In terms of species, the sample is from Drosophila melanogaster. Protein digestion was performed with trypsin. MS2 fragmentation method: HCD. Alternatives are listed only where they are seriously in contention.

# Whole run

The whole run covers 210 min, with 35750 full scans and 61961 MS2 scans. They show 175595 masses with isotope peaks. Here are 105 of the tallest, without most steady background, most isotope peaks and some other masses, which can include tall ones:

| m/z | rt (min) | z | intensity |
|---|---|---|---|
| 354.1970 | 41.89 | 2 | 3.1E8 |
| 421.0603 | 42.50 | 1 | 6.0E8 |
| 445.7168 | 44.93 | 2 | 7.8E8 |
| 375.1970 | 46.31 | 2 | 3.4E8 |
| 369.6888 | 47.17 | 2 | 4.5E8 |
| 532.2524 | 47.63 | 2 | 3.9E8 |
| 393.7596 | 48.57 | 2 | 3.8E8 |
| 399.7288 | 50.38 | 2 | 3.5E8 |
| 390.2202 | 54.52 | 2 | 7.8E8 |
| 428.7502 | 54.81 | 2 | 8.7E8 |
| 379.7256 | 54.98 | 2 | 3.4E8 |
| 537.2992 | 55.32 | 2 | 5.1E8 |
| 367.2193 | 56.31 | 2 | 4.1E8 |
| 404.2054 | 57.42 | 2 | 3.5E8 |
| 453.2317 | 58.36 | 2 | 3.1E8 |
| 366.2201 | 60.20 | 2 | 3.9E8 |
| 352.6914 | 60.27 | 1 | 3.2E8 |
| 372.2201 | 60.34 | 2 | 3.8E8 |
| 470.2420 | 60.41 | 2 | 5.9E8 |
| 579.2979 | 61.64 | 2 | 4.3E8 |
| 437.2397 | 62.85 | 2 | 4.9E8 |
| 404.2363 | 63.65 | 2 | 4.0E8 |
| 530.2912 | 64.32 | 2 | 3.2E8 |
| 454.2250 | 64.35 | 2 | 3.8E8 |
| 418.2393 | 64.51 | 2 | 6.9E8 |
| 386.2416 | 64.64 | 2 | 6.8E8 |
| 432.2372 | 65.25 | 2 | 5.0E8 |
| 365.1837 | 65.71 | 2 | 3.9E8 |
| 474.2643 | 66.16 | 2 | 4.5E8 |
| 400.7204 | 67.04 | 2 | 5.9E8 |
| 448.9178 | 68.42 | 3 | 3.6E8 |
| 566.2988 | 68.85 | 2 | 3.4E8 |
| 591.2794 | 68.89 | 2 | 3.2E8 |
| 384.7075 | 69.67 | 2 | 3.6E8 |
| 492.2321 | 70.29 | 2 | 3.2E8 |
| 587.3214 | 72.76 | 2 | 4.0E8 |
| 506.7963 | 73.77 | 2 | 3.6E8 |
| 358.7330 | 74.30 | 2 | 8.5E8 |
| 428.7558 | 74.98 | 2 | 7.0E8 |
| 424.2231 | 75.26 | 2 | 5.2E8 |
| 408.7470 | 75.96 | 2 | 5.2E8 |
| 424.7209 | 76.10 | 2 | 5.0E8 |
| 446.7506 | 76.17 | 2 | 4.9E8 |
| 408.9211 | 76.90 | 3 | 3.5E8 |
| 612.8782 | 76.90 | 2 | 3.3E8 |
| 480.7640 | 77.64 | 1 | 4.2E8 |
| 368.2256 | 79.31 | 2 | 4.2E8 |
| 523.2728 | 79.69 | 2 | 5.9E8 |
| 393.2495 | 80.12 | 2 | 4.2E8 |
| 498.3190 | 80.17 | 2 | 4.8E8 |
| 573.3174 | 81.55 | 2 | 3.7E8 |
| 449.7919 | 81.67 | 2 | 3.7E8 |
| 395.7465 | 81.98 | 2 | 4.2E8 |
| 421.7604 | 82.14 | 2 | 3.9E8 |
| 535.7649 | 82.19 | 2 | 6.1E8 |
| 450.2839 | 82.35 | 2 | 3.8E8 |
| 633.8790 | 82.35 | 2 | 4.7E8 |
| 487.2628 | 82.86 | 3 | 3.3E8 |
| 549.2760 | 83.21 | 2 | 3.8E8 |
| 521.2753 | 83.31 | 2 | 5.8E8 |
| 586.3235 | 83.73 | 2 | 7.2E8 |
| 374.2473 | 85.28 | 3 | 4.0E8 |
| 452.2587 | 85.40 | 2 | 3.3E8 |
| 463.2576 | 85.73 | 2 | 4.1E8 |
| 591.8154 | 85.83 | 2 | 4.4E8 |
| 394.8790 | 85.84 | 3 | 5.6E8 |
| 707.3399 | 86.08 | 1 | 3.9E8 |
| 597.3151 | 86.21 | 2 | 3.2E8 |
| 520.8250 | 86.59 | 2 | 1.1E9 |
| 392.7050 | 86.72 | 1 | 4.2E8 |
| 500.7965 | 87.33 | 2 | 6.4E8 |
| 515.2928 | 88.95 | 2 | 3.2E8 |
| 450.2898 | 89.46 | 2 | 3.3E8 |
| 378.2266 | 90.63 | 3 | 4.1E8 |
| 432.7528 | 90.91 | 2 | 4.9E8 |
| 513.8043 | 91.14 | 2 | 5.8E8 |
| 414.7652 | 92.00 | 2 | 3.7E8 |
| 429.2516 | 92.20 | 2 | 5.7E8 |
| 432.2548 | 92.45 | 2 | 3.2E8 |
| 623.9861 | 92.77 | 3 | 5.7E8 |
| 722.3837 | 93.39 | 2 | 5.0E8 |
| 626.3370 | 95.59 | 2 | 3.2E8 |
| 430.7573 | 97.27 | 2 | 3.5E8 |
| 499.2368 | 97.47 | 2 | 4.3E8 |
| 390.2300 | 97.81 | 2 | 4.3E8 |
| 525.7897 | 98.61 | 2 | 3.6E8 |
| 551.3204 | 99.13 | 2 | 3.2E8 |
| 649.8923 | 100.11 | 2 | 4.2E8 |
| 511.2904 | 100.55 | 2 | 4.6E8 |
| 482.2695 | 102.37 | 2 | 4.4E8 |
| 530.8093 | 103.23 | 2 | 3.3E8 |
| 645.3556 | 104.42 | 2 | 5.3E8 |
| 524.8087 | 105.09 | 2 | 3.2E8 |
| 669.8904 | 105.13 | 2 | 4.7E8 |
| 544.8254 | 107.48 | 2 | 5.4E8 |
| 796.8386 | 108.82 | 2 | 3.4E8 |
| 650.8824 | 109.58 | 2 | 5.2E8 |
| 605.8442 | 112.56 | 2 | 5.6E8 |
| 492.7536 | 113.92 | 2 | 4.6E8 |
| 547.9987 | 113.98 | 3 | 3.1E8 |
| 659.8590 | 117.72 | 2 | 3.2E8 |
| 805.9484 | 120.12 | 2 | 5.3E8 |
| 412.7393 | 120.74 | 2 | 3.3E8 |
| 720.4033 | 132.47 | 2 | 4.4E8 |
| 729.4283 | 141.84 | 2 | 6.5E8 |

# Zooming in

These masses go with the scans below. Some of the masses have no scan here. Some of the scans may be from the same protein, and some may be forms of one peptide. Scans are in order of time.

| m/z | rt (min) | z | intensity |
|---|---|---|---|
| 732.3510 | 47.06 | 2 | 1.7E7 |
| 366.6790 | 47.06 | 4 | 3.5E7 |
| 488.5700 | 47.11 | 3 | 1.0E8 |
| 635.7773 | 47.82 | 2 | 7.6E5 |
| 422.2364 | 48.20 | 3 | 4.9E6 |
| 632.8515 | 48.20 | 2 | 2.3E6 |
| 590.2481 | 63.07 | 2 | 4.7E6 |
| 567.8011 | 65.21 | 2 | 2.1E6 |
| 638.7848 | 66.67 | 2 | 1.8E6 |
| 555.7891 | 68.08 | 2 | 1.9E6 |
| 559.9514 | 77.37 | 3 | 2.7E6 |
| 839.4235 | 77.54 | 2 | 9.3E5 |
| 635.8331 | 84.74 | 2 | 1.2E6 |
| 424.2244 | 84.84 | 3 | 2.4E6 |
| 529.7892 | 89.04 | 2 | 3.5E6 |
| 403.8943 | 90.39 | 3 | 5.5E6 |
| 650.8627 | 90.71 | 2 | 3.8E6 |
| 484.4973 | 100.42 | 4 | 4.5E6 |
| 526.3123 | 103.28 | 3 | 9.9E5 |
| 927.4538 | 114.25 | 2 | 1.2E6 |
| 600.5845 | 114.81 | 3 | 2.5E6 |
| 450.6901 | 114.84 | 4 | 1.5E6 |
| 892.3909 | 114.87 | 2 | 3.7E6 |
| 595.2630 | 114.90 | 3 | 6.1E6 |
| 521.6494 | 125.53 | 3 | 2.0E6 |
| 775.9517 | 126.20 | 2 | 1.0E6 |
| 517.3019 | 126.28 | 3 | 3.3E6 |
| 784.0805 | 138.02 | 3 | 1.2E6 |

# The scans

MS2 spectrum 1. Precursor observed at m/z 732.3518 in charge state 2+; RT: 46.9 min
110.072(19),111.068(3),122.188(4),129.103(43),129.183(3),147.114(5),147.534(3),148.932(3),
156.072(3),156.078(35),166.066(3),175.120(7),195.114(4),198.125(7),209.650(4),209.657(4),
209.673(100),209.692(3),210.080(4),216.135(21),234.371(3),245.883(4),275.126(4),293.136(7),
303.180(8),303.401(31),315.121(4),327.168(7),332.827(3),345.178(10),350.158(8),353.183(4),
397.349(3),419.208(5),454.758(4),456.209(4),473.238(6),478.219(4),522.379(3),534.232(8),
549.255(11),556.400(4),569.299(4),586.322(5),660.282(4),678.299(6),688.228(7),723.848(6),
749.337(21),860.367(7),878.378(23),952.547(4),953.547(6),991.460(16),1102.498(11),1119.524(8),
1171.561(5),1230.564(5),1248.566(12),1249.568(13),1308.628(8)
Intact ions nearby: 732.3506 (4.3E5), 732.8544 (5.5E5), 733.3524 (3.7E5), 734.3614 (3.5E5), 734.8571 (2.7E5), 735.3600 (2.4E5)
What each peak is:
m/z 156.08: y1 +H
m/z 293.14: y2 +H
m/z 350.16: y3 +G
m/z 478.22: y4 +Q
m/z 549.26: y5 +A
m/z 678.30: y6 +E
m/z 749.34: y7 +A
m/z 878.38: y8 +E
m/z 991.46: y9 +L
m/z 1119.52: y10 +Q
m/z 1248.57: y11 +E
m/z 216.14: b2 +SK
m/z 345.18: b3 +E
m/z 473.24: b4 +Q
m/z 586.32: b5 +L
m/z 1171.56: b11
m/z 1308.63: b12 +H
m/z 275.13: y2-H2O
m/z 660.28: y6-H2O
m/z 860.37: y8-H2O
m/z 1102.50: y10-NH3
m/z 1230.56: y11-H2O
m/z 198.13: b2-H2O
m/z 327.17: b3-H2O
m/z 456.21: b4-NH3
m/z 569.30: b5-NH3
m/z 110.07: imm. H
m/z 1249.57: y11 isotope
Putative peptide: SKEQLEAEAQGHH, high

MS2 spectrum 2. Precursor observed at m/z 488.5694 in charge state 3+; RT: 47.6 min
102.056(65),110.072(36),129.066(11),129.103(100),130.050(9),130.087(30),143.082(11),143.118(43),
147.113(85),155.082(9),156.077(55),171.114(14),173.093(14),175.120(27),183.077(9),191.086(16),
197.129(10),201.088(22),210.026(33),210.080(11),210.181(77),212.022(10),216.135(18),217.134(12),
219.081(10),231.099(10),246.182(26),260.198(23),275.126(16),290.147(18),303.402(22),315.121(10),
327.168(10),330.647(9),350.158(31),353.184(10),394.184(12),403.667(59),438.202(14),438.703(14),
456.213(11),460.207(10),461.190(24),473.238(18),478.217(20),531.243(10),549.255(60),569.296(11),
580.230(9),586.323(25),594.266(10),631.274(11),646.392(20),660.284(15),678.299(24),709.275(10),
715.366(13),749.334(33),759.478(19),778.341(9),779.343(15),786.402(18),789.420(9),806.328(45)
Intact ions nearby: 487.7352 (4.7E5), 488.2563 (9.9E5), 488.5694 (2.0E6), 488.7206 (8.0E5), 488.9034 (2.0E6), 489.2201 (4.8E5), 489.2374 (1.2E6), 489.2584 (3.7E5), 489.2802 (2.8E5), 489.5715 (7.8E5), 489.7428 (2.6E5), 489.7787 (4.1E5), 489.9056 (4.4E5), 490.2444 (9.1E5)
Same neutral mass as scan 1, in a different charge state. The peaks in common include scan 1's b4, b5, y1, y3, y4, y5, y6 and y7.
What each peak is:
m/z 156.08: y1 +H
m/z 350.16: y3 +GH
m/z 478.22: y4 +Q
m/z 549.26: y5 +A
m/z 678.30: y6 +E
m/z 749.33: y7 +A
m/z 216.14: b2 +SK
m/z 173.09: b3 2+ +E
m/z 473.24: b4 +Q
m/z 586.32: b5 +L
m/z 715.37: b6 +E
m/z 786.40: b7 +A
m/z 275.13: y2-H2O
m/z 460.21: y4-H2O
m/z 461.19: y4-NH3
m/z 231.10: y4-NH3 2+
m/z 660.28: y6-H2O
m/z 330.65: y6-H2O 2+
m/z 327.17: b3-H2O
m/z 456.21: b4-NH3
m/z 569.30: b5-NH3
m/z 394.18: internal AQGH
m/z 102.06: imm. E
m/z 110.07: imm. H
Putative peptide: SKEQLEAEAQGHH, high

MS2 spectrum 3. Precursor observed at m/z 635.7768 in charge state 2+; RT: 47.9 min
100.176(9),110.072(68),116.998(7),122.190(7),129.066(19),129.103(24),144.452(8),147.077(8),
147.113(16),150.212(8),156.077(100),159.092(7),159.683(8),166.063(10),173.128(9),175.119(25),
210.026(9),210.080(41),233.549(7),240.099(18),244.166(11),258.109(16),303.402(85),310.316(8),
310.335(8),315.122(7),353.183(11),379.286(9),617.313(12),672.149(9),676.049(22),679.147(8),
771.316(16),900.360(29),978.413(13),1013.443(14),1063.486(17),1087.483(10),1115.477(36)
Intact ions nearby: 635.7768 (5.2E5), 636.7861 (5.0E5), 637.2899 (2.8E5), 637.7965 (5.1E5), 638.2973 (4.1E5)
Compared with scan 1, this peptide measures about 193.15 Da lighter. The peaks in common include that scan's y1. Shifted by that mass: that scan's b11 to 978.41 (b9 here), b12 to 1115.48 (b10 here).
What each peak is:
m/z 156.08: y1 +H
m/z 771.32: y7
m/z 900.36: y8 +E
m/z 1013.44: y9 +L
m/z 258.11: b2 +EQ
m/z 978.41: b9
m/z 1115.48: b10 +H
m/z 240.10: b2-H2O
m/z 353.18: b3-H2O
m/z 1087.48: a10
m/z 110.07: imm. H
Putative peptide: EQLEAEAQGHH + a sodium ion in place of a proton (+21.982 Da) (site open), fairly high

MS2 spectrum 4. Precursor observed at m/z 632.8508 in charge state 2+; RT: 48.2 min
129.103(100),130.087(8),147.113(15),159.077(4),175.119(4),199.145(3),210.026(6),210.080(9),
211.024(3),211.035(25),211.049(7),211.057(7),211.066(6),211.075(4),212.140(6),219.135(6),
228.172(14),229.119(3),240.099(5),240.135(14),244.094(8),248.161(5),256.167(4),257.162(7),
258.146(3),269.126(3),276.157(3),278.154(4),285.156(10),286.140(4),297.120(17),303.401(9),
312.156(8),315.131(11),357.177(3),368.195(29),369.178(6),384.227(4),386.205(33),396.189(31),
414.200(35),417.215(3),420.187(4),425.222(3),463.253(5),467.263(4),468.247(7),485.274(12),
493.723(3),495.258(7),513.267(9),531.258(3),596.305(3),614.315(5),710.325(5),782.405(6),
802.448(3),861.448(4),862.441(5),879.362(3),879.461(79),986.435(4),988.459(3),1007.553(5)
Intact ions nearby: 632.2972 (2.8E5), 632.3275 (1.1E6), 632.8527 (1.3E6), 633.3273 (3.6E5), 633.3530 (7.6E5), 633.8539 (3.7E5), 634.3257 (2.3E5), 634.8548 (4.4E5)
What each peak is:
m/z 147.11: y1 +K
m/z 248.16: y2 +T
m/z 463.25: y4 +NT
m/z 782.41: y7 +GYV
m/z 879.46: y8 +P
m/z 1007.55: y9 +K
m/z 159.08: b2 +GT
m/z 258.15: b3 +V
m/z 802.45: b8
m/z 129.10: y1-H2O
m/z 130.09: y1-NH3
m/z 861.45: y8-H2O
m/z 862.44: y8-NH3
m/z 240.14: b3-H2O
m/z 417.22: internal PGYV
m/z 531.26: internal PGYVN
Putative peptide: GTVKPGYVNTTK, high

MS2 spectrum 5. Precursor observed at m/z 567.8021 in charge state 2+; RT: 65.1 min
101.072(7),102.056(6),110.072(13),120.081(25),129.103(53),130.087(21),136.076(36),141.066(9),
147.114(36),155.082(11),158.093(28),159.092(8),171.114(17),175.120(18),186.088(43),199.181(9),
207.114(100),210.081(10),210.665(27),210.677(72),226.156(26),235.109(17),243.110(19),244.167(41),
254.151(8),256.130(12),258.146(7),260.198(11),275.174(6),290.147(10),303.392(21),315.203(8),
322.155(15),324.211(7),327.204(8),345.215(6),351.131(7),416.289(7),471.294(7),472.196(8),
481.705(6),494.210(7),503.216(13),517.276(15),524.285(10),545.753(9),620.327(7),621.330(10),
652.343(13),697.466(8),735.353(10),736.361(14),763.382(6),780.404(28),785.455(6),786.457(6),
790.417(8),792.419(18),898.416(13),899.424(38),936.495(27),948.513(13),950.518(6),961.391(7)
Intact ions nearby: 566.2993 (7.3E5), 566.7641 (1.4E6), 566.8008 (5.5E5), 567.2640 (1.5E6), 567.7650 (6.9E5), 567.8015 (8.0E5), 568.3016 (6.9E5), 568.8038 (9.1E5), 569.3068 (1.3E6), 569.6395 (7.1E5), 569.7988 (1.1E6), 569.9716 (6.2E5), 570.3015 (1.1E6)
What each peak is:
m/z 175.12: y1 +R
m/z 524.29: y4 +TFT
m/z 652.34: y5 +Q
m/z 780.40: y6 +Q
m/z 936.50: y8 +GV
m/z 517.28: y9 2+ +P
m/z 256.13: b3 +TPG
m/z 158.09: y1-NH3
m/z 763.38: y6-NH3
m/z 171.11: a2
m/z 101.07: imm. Q
m/z 120.08: imm. F
Putative peptide: TPGVQQTFTR, high

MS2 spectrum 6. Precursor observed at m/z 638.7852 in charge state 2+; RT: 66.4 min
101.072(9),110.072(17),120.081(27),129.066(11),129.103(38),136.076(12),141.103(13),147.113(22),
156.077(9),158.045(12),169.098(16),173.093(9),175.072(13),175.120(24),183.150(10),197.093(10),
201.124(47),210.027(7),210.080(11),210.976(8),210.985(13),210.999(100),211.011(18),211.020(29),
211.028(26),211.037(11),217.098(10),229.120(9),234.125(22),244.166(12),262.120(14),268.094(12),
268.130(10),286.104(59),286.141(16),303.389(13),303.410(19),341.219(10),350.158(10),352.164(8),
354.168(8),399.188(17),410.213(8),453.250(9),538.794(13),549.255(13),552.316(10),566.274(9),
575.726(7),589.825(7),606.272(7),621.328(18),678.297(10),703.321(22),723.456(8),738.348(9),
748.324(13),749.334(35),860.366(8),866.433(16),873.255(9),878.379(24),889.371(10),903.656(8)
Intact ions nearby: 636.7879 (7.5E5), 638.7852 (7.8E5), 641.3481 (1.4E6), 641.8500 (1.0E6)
Relative to scan 2, this peptide measures about 187.13 Da lighter. The peaks in common include that scan's y1, y3, y5, y6 and y7. Moved by the same mass: scan 2's b4 to 286.10 (b2 here), b5 to 399.19 (b3 here).
What each peak is:
m/z 156.08: y1 +H
m/z 350.16: y3 +GH
m/z 549.26: y5 +AQ
m/z 678.30: y6 +E
m/z 749.33: y7 +A
m/z 878.38: y8 +E
m/z 158.05: b1 +(+27.99)-E
m/z 286.10: b2 +Q
m/z 399.19: b3 +L
m/z 860.37: y8-H2O
m/z 268.09: b2-H2O
m/z 101.07: imm. Q
m/z 110.07: imm. H
Putative peptide: (+27.99)-EQLEAEAQGHH, fairly high

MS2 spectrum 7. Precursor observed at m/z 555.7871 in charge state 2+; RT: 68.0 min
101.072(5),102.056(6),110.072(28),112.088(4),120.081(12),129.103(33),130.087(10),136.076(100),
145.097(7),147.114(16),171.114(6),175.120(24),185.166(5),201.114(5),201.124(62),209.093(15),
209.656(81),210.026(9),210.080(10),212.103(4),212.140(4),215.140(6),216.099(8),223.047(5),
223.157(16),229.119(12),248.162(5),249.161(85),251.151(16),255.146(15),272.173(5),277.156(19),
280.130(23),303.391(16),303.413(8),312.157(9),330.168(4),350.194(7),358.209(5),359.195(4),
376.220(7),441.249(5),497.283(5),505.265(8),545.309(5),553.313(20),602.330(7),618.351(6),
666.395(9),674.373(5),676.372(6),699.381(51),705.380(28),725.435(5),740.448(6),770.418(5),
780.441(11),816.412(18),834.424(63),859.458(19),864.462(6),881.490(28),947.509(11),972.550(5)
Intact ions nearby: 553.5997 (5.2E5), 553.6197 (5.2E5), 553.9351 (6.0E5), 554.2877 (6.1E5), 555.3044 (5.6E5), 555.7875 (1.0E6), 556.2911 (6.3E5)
What each peak is:
m/z 147.11: y1 +K
m/z 248.16: y2 +T
m/z 376.22: y3 +Q
m/z 505.27: y4 +E
m/z 618.35: y5 +L
m/z 705.38: y6 +S
m/z 834.42: y7 +E
m/z 947.51: y8 +I
m/z 277.16: b2 +YI
m/z 129.10: y1-H2O
m/z 130.09: y1-NH3
m/z 358.21: y3-H2O
m/z 359.20: y3-NH3
m/z 816.41: y7-H2O
m/z 249.16: a2
m/z 312.16: internal IES-H2O
m/z 330.17: internal IES
m/z 101.07: imm. Q
m/z 102.06: imm. E
m/z 136.08: imm. Y
Putative peptide: YIESLEQTK, fairly high

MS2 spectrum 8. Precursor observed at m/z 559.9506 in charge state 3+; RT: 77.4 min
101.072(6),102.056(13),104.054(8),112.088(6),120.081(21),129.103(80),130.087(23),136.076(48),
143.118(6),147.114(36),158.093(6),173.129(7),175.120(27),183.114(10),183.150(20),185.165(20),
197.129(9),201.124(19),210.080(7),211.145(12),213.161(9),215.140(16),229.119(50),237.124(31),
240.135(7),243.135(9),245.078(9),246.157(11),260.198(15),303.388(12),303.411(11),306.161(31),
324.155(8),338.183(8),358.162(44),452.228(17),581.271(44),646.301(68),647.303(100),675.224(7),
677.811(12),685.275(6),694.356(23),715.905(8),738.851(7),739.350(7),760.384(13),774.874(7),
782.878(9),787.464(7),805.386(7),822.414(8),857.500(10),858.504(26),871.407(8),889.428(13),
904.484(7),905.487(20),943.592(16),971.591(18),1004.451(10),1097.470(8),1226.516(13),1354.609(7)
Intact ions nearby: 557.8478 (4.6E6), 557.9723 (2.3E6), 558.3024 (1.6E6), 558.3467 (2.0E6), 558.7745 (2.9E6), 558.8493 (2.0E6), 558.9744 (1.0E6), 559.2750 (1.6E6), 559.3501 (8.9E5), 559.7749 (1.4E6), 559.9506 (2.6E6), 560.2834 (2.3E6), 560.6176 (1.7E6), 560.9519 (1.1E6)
What each peak is:
m/z 175.12: y1 +R
m/z 338.18: y2 +Y
m/z 452.23: y3 +N
m/z 581.27: y4 +E
m/z 694.36: y5 +I
m/z 822.41: y6 +Q
m/z 1097.47: y8 +C(+57.02)D
m/z 1226.52: y9 +E
m/z 1354.61: y10 +K
m/z 677.81: y10 2+
m/z 782.88: y12 2+ +PI
m/z 211.15: b2 +IP
m/z 158.09: y1-NH3
m/z 805.39: y6-NH3
m/z 183.15: a2
m/z 101.07: imm. Q
m/z 102.06: imm. E
m/z 112.09: imm. R-NH3
m/z 136.08: imm. Y
Putative peptide: IPIKEC(+57.02)DQIENYR, high

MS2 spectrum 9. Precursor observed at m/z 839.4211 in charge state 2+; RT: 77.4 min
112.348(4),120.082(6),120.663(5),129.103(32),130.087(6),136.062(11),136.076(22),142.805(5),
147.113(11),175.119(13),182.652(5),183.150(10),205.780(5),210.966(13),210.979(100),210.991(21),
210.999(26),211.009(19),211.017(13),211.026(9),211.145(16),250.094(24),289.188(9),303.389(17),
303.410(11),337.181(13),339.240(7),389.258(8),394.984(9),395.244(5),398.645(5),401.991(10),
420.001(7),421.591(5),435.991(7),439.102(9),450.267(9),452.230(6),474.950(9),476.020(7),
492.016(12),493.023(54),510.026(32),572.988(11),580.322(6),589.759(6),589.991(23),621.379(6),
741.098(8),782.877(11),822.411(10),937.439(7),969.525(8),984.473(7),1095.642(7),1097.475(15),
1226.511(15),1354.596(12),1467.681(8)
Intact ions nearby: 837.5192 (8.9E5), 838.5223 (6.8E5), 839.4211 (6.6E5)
Same neutral mass as scan 8, at another charge and at about the same time. The peaks in common include that scan's b2, y1, y3, y6, y8, y9, y10 and y12 2+.
What each peak is:
m/z 175.12: y1 +R
m/z 452.23: y3 +NY
m/z 822.41: y6 +QIE
m/z 937.44: y7 +D
m/z 1097.48: y8 +C(+57.02)
m/z 1226.51: y9 +E
m/z 1354.60: y10 +K
m/z 1467.68: y11 +I
m/z 782.88: y12 2+ +P
m/z 211.15: b2 +IP
m/z 183.15: a2
m/z 136.08: imm. Y
Putative peptide: IPIKEC(+57.02)DQIENYR, high

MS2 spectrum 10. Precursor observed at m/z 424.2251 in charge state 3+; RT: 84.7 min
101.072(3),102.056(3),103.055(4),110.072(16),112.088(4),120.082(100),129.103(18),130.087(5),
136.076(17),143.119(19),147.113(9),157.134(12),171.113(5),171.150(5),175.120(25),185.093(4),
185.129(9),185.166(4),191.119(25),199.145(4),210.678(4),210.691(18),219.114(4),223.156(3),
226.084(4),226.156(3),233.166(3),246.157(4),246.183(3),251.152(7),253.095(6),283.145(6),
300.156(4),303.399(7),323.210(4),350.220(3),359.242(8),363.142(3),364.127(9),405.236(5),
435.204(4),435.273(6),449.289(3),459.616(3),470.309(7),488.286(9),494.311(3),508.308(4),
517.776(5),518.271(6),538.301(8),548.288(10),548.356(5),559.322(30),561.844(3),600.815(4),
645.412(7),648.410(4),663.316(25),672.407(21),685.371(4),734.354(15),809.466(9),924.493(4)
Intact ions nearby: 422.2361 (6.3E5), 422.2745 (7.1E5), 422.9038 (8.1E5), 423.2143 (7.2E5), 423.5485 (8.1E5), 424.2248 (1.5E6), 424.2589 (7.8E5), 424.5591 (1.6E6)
What each peak is:
m/z 175.12: y1 +R
m/z 246.16: y2 +A
m/z 359.24: y3 +I
m/z 488.29: y4 +E
m/z 559.32: y5 +A
m/z 672.41: y6 +L
m/z 809.47: y7 +H
m/z 405.24: y7 2+
m/z 924.49: y8 +D
m/z 219.11: b2 +AF
m/z 517.78: y9-H2O 2+
m/z 518.27: y9-NH3 2+
m/z 191.12: a2
m/z 157.13: internal LA-CO
m/z 185.13: internal LA
m/z 223.16: internal HL-CO
m/z 251.15: internal HL
m/z 253.10: internal DH
m/z 101.07: imm. Q
m/z 102.06: imm. E
m/z 110.07: imm. H
m/z 112.09: imm. R-NH3
m/z 120.08: imm. F
Putative peptide: AFQDHLAEIAR, high

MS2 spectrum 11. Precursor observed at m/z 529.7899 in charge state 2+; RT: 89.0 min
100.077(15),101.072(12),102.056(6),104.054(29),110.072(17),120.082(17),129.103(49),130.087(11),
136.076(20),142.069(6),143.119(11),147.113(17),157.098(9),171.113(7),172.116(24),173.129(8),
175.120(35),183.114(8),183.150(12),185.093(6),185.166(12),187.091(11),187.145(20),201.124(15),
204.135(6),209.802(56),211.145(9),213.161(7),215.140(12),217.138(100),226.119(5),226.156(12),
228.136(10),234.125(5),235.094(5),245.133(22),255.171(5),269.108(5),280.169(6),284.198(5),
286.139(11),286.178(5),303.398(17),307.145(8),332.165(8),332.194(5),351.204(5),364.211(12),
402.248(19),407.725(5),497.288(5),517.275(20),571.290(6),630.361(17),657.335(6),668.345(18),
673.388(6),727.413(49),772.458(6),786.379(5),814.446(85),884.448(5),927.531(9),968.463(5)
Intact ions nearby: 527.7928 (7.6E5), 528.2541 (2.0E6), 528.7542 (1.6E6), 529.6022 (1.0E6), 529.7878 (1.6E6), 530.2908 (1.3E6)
What each peak is:
m/z 175.12: y1 +R
m/z 402.25: y3 +VQ
m/z 517.28: y4 +D
m/z 630.36: y5 +L
m/z 727.41: y6 +P
m/z 364.21: y6 2+
m/z 814.45: y7 +S
m/z 407.73: y7 2+
m/z 927.53: y8 +I
m/z 245.13: b2 +MI
m/z 332.17: b3 +S
m/z 657.34: b6 +PLD
m/z 217.14: a2
m/z 157.10: internal SP-CO
m/z 173.13: internal IS-CO
m/z 183.11: internal IS-H2O
m/z 183.15: internal PL-CO
m/z 185.09: internal SP
m/z 201.12: internal IS
m/z 211.15: internal PL
m/z 228.14: internal VQ
m/z 101.07: imm. Q
m/z 104.05: imm. M
Putative peptide: MISPLDVQR, high

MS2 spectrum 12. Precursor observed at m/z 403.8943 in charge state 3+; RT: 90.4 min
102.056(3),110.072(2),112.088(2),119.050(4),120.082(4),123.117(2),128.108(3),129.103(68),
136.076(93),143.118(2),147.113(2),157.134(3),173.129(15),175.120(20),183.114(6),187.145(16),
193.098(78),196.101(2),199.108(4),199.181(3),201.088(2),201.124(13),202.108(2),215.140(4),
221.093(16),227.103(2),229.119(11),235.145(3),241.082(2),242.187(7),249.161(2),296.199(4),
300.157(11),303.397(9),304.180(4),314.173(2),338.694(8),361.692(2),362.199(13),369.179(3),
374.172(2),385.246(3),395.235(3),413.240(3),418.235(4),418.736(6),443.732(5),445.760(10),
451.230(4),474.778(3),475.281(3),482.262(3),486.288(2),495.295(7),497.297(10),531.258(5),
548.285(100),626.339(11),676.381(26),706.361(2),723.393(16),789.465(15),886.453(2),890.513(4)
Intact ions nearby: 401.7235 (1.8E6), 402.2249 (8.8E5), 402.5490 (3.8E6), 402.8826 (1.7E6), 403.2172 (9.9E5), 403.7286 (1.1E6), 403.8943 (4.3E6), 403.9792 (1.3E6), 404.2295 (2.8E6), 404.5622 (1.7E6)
What each peak is:
m/z 175.12: y1 +R
m/z 451.23: y3 +FE
m/z 548.29: y4 +P
m/z 676.38: y5 +K
m/z 338.69: y5 2+
m/z 789.47: y6 +L
m/z 395.24: y6 2+
m/z 890.51: y7 +T
m/z 445.76: y7 2+
m/z 495.30: y8 2+ +V
m/z 221.09: b2 +GY
m/z 531.26: y4-NH3
m/z 486.29: y8-H2O 2+
m/z 193.10: a2
m/z 173.13: internal VT-CO
m/z 183.11: internal VT-H2O
m/z 187.15: internal TL-CO
m/z 201.12: internal VT
m/z 215.14: internal TL
m/z 242.19: internal LK
m/z 374.17: internal PFE
m/z 102.06: imm. E
m/z 112.09: imm. R-NH3
m/z 120.08: imm. F
m/z 136.08: imm. Y
Putative peptide: GYVTLKPFER, high

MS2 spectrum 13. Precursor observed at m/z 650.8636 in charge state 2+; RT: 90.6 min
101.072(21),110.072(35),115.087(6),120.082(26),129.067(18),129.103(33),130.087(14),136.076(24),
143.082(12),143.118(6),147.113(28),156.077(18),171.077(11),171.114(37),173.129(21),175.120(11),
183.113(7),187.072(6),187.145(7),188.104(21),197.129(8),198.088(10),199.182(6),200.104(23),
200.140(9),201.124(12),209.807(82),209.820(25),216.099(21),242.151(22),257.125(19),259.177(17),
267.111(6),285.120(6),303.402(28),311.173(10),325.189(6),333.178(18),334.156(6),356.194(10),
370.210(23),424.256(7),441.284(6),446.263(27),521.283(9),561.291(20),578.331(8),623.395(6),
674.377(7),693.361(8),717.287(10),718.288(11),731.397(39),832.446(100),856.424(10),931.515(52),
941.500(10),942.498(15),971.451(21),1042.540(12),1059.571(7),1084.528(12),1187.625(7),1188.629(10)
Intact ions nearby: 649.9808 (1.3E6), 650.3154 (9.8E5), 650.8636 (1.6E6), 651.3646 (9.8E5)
What each peak is:
m/z 147.11: y1 +K
m/z 333.18: y3 +GE
m/z 446.26: y4 +L
m/z 561.29: y5 +D
m/z 674.38: y6 +I
m/z 731.40: y7 +G
m/z 832.45: y8 +T
m/z 931.52: y9 +V
m/z 1059.57: y10 +Q
m/z 1187.63: y12 +GA
m/z 171.11: b2 +LG
m/z 242.15: b3 +A
m/z 370.21: b4 +Q
m/z 129.10: y1-H2O
m/z 130.09: y1-NH3
m/z 1042.54: y10-NH3
m/z 521.28: y10-H2O 2+
m/z 143.12: a2
m/z 257.13: internal GAQ
m/z 356.19: internal GAQV
m/z 101.07: imm. Q
m/z 1188.63: y12 isotope
Putative peptide: LGAQVTGIDLGEK, high

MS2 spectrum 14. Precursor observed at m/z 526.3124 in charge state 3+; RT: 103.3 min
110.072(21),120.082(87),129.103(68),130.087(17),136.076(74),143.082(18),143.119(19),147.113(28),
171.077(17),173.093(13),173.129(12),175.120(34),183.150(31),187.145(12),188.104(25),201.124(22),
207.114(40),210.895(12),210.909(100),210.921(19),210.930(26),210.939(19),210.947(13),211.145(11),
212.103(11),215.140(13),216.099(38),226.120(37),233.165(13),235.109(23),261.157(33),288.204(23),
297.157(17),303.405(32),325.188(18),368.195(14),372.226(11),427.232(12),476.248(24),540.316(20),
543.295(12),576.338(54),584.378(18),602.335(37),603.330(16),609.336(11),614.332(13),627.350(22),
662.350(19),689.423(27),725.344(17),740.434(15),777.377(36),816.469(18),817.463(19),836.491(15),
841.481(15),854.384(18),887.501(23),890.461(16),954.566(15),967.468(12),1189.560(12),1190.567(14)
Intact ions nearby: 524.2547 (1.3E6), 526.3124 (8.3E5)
What each peak is:
m/z 147.11: y1 +K
m/z 261.16: y2 +N
m/z 576.34: y5 +TTL
m/z 689.42: y6 +I
m/z 836.49: y7 +F
m/z 201.12: b2 +SL
m/z 540.32: b6
m/z 627.35: b7 +S
m/z 740.43: b8 +I
m/z 887.50: b9 +F
m/z 129.10: y1-H2O
m/z 130.09: y1-NH3
m/z 609.34: b7-H2O
m/z 173.13: a2
m/z 212.10: internal PGG
m/z 120.08: imm. F
Putative peptide: SLKPGGSIFITTLNK with an M+1 precursor, high

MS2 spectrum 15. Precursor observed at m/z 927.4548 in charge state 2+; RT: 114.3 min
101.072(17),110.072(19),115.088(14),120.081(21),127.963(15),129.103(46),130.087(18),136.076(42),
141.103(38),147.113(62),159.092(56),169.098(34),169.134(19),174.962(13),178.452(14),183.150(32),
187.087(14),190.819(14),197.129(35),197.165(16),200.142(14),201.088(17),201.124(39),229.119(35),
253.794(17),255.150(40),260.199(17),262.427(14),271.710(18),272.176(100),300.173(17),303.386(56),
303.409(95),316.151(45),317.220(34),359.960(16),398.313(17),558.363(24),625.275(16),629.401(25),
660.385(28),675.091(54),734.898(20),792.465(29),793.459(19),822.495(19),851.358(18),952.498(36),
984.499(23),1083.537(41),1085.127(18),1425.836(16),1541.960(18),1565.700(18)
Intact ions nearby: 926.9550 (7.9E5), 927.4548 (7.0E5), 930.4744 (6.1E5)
What each peak is:
m/z 147.11: y1 +K
m/z 317.22: y3 +AV
m/z 558.36: y5 +LQ
m/z 629.40: y6 +A
m/z 792.47: y7 +Y
m/z 952.50: y8 +C(+57.02)
m/z 1083.54: y9 +M
m/z 300.17: b2 +WI
m/z 129.10: y1-H2O
m/z 130.09: y1-NH3
m/z 625.28: b5-NH3
m/z 272.18: a2
m/z 101.07: imm. Q
m/z 136.08: imm. Y
m/z 159.09: imm. W
Putative peptide: WINNNQMC(+57.02)YALQAVK with an M+1 precursor, high

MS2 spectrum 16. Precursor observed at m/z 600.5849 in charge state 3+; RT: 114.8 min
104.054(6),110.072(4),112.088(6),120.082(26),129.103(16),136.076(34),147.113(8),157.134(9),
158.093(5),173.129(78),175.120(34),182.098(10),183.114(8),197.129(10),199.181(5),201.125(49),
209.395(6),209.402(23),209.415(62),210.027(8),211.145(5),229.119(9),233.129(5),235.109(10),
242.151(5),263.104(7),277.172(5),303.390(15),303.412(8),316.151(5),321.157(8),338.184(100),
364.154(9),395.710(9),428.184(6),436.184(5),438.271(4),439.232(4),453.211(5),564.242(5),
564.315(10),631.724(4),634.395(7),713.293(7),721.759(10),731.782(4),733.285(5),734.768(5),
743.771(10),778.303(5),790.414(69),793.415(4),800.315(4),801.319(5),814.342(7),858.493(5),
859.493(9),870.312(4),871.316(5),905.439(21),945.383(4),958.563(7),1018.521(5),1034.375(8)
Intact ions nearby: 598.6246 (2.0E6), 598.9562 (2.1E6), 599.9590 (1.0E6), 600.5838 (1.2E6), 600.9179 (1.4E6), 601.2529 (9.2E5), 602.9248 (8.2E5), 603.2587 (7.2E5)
What each peak is:
m/z 175.12: y1 +R
m/z 338.18: y2 +Y
m/z 453.21: y3 +D
m/z 713.29: y5 +ME
m/z 814.34: y6 +T
m/z 945.38: y7 +M
m/z 743.77: y11 2+
m/z 800.32: y12 2+ +L
m/z 201.13: b2 +SL
m/z 158.09: y1-NH3
m/z 321.16: y2-NH3
m/z 436.18: y3-NH3
m/z 564.24: y4-H2O
m/z 734.77: y11-H2O 2+
m/z 183.11: b2-H2O
m/z 173.13: a2
m/z 211.15: internal LP
m/z 104.05: imm. M
m/z 112.09: imm. R-NH3
m/z 136.08: imm. Y
Putative peptide: SLLPYDQMTMEDYR plus a calcium ion in place of two protons (+37.947 Da), site not determined, fairly high

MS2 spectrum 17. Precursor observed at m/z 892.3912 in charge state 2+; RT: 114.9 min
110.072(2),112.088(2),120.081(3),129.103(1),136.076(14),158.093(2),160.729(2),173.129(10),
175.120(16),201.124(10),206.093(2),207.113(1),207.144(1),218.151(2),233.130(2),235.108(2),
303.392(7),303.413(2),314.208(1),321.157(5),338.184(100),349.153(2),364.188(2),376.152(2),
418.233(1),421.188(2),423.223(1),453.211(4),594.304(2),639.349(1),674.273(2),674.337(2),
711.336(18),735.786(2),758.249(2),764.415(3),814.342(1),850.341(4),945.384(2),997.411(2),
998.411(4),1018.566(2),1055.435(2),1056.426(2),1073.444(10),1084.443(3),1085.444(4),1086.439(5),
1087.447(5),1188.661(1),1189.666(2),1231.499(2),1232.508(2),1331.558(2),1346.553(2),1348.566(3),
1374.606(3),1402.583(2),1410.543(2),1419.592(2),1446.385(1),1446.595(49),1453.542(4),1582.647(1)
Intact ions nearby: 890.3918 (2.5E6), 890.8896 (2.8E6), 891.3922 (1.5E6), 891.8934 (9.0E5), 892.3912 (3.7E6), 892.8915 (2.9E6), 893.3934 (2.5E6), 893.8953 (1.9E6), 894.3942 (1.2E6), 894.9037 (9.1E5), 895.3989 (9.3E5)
Compared with scan 16, this peptide measures about 15.97 Da lighter. The peaks in common include scan 16's b2, y1, y2, y3, y6 and y7. Moved by the same mass, divided by the ion's charge: that scan's y11 2+ to 735.79.
What each peak is:
m/z 175.12: y1 +R
m/z 338.18: y2 +Y
m/z 453.21: y3 +D
m/z 814.34: y6 +TME
m/z 945.38: y7 +M
m/z 1073.44: y8 +Q
m/z 735.79: y11 2+ +PYD(+21.98)
m/z 201.12: b2 +SL
m/z 314.21: b3 +L
m/z 711.34: b6 +PYD(+21.98)
m/z 1331.56: b11
m/z 1446.60: b12 +D
m/z 158.09: y1-NH3
m/z 321.16: y2-NH3
m/z 1055.44: y8-H2O
m/z 1056.43: y8-NH3
m/z 1453.54: y11-NH3
m/z 173.13: a2
m/z 112.09: imm. R-NH3
m/z 136.08: imm. Y
Putative peptide: SLLPYDQMTMEDYR, carrying a sodium ion in place of a proton (+21.982 Da) at an undetermined site, fairly high

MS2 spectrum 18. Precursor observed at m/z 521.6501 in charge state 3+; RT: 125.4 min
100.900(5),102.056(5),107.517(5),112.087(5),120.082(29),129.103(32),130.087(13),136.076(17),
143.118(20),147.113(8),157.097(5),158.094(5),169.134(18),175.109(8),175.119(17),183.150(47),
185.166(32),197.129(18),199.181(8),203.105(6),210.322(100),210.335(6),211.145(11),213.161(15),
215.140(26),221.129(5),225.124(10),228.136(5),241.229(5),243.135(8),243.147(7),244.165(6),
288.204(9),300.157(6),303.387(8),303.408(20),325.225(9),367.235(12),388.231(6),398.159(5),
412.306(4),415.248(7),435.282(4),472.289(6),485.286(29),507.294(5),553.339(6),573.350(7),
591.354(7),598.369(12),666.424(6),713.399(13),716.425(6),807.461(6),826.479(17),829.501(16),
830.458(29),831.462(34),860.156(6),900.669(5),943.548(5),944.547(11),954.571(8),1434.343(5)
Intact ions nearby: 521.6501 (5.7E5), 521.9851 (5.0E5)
What each peak is:
m/z 175.12: y1 +R
m/z 388.23: y4 +GVG
m/z 485.29: y5 +P
m/z 243.15: y5 2+
m/z 598.37: y6 +L
m/z 713.40: y7 +D
m/z 826.48: y8 +L
m/z 954.57: y9 +K
m/z 243.14: b2 +EL
m/z 300.16: b3 +G
m/z 158.09: y1-NH3
m/z 225.12: b2-H2O
m/z 591.35: b6-H2O
m/z 102.06: a1
m/z 215.14: a2
m/z 325.23: internal PVK
m/z 367.24: internal GIPV
m/z 553.34: internal PVKLD
m/z 666.42: internal PVKLDL
m/z 112.09: imm. R-NH3
Putative peptide: ELGIPVKLDLPGVGR, high

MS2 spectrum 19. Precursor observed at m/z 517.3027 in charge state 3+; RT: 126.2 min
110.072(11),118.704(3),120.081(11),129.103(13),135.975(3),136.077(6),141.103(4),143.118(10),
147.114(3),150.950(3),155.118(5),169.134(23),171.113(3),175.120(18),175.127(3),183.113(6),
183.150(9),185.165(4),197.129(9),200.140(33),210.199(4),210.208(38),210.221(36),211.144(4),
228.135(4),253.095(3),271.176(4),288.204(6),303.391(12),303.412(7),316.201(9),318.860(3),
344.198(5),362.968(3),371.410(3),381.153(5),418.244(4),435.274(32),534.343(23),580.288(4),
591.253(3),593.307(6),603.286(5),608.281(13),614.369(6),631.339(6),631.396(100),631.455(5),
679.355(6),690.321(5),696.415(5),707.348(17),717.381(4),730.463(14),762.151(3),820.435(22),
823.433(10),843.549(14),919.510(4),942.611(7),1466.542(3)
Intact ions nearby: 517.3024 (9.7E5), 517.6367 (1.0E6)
What each peak is:
m/z 175.12: y1 +R
m/z 288.20: y2 +L
m/z 435.27: y3 +F
m/z 534.34: y4 +V
m/z 631.40: y5 +P
m/z 316.20: y5 2+
m/z 730.46: y6 +V
m/z 843.55: y7 +L
m/z 942.61: y8 +V
m/z 228.14: b2 +NL
m/z 608.28: b5 +QDH
m/z 707.35: b6 +V
m/z 820.44: b7 +L
m/z 919.51: b8 +V
m/z 271.18: y2-NH3
m/z 418.24: y3-NH3
m/z 614.37: y5-NH3
m/z 591.25: b5-NH3
m/z 690.32: b6-NH3
m/z 200.14: a2
m/z 580.29: a5
m/z 679.36: a6
m/z 169.13: internal VP-CO
m/z 197.13: internal VP
m/z 253.10: internal DH
m/z 344.20: internal PVF
m/z 381.15: internal QDH
m/z 110.07: imm. H
m/z 120.08: imm. F
Putative peptide: NLQDHVLVPVFLR, high

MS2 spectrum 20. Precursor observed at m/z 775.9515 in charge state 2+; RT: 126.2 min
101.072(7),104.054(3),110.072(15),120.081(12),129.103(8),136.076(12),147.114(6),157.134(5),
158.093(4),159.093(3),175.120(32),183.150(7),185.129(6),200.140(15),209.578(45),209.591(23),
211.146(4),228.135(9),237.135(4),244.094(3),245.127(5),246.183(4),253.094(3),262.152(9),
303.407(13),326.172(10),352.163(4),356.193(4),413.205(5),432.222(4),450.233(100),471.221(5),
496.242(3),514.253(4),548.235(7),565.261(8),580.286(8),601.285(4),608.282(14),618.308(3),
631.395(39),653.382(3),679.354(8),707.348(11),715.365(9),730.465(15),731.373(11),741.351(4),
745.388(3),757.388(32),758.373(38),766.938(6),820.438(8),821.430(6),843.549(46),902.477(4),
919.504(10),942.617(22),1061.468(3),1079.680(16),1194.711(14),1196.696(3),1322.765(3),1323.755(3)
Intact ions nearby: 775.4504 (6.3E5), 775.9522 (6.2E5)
What each peak is:
m/z 175.12: y1 +R
m/z 631.40: y5
m/z 730.47: y6 +V
m/z 843.55: y7 +L
m/z 942.62: y8 +V
m/z 1079.68: y9 +H
m/z 1194.71: y10 +D
m/z 1322.77: y11 +Q
m/z 228.14: b2 +NL
m/z 356.19: b3 +Q
m/z 471.22: b4 +D
m/z 608.28: b5 +H
m/z 707.35: b6 +V
m/z 820.44: b7 +L
m/z 919.50: b8 +V
m/z 158.09: y1-NH3
m/z 902.48: b8-NH3
m/z 200.14: a2
m/z 580.29: a5
m/z 679.35: a6
m/z 766.94: precursor-NH3 2+
m/z 237.14: internal HV
m/z 244.09: internal QD
m/z 253.09: internal DH
m/z 352.16: internal DHV
m/z 101.07: imm. Q
m/z 110.07: imm. H
m/z 120.08: imm. F
Putative peptide: NLQDHVLVPVFLR with an M+1 precursor, high

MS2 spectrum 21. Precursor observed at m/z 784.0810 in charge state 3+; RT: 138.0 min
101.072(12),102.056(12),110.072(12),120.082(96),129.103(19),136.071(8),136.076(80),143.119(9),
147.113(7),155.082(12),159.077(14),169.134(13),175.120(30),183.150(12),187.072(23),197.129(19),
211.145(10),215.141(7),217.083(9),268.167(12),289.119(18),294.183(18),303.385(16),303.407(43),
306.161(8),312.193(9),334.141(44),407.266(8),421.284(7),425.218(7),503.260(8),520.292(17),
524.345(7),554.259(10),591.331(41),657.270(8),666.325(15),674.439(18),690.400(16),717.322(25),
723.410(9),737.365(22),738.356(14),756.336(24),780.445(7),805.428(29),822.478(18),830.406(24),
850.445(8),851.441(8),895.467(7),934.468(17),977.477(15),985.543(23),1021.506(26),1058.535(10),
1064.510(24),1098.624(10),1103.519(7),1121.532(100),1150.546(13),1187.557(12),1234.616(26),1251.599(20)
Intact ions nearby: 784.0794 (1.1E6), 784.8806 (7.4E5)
What each peak is:
m/z 175.12: y1 +R
m/z 306.16: y2 +M
m/z 520.29: y4 +TL
m/z 591.33: y5 +A
m/z 690.40: y6 +V
m/z 805.43: y7 +D
m/z 934.47: y8 +E
m/z 1021.51: y9 +S
m/z 1150.55: y10 +E
m/z 1251.60: y11 +T
m/z 197.13: b2 +VP
m/z 294.18: b3 +P
m/z 407.27: b4 +I
m/z 822.48: b8
m/z 985.54: b9 +Y
m/z 1098.62: b10 +L
m/z 169.13: a2
m/z 421.28: internal PPIL
m/z 102.06: imm. E
m/z 136.08: imm. Y
Putative peptide: VPPILTSNYLTESEDVATLMR with an M+1 precursor, high

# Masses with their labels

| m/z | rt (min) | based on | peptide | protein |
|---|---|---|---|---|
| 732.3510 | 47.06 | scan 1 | SKEQLEAEAQGHH | ATPsynD |
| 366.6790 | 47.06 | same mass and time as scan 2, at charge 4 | SKEQLEAEAQGHH | ATPsynD |
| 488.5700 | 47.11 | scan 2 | SKEQLEAEAQGHH | ATPsynD |
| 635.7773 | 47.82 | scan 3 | EQLEAEAQGHH plus a sodium ion in place of a proton (+21.982 Da), site not determined | ATPsynD |
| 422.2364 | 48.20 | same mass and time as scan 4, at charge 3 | GTVKPGYVNTTK | Coq3 |
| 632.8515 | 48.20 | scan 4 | GTVKPGYVNTTK | Coq3 |
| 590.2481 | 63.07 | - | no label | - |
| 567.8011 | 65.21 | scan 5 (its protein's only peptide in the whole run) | TPGVQQTFTR | RE70879p (Q9VWU6) (rests on one peptide) |
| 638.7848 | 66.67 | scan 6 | (+27.99)-EQLEAEAQGHH | ATPsynD |
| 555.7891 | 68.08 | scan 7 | YIESLEQTK | FI24119p1 (T1W1X8) |
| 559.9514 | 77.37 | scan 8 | IPIKEC(+57.02)DQIENYR | FI24119p1 (T1W1X8) |
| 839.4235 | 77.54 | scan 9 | IPIKEC(+57.02)DQIENYR | FI24119p1 (T1W1X8) |
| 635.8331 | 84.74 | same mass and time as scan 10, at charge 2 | AFQDHLAEIAR | FI24119p1 (T1W1X8) |
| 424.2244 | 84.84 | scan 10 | AFQDHLAEIAR | FI24119p1 (T1W1X8) |
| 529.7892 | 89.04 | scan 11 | MISPLDVQR | Coq3 |
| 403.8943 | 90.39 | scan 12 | GYVTLKPFER | FI24119p1 (T1W1X8) |
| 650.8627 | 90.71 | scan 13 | LGAQVTGIDLGEK | Coq3 |
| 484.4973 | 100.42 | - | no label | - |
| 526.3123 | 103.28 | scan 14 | SLKPGGSIFITTLNK with an M+1 precursor | Coq3 |
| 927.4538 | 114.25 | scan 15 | WINNNQMC(+57.02)YALQAVK with an M+1 precursor | Coq3 |
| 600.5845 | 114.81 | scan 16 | SLLPYDQMTMEDYR plus a calcium ion in place of two protons (+37.947 Da), site not determined | ATPsynD |
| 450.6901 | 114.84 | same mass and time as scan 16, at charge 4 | SLLPYDQMTMEDYR with a calcium ion in place of two protons (+37.947 Da) (unlocalised) | ATPsynD |
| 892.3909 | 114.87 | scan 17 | SLLPYDQMTMEDYR + a sodium ion in place of a proton (+21.982 Da) (site open) | ATPsynD |
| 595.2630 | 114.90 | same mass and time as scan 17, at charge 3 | SLLPYDQMTMEDYR with a sodium ion in place of a proton (+21.982 Da); the site is not settled | ATPsynD |
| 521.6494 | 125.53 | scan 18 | ELGIPVKLDLPGVGR | FI24119p1 (T1W1X8) |
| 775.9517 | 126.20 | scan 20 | NLQDHVLVPVFLR with an M+1 precursor | FI24119p1 (T1W1X8) |
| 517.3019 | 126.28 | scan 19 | NLQDHVLVPVFLR | FI24119p1 (T1W1X8) |
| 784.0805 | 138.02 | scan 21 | VPPILTSNYLTESEDVATLMR with an M+1 precursor | FI24119p1 (T1W1X8) |

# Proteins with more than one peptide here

- Scans 1, 2, 3, 6, 16 and 17: 3 peptides of ATP synthase subunit d, mitochondrial (ATPsynD, Q24251). These scans cover residues 124-137 and 166-178 of its 178 residues.
- Scans 4, 11, 13, 14 and 15: 5 peptides of SD02225p (Coq3, Q95R84). These scans cover residues 23-34, 58-70, 133-147, 176-184 and 231-245 of its 252 residues.
- Scans 7, 8, 9, 10, 12, 18, 19, 20 and 21: 7 peptides of FI24119p1 (CG9509-RA, T1W1X8). These scans cover residues 224-233, 359-386, 506-526 and 530-562 of its 665 residues.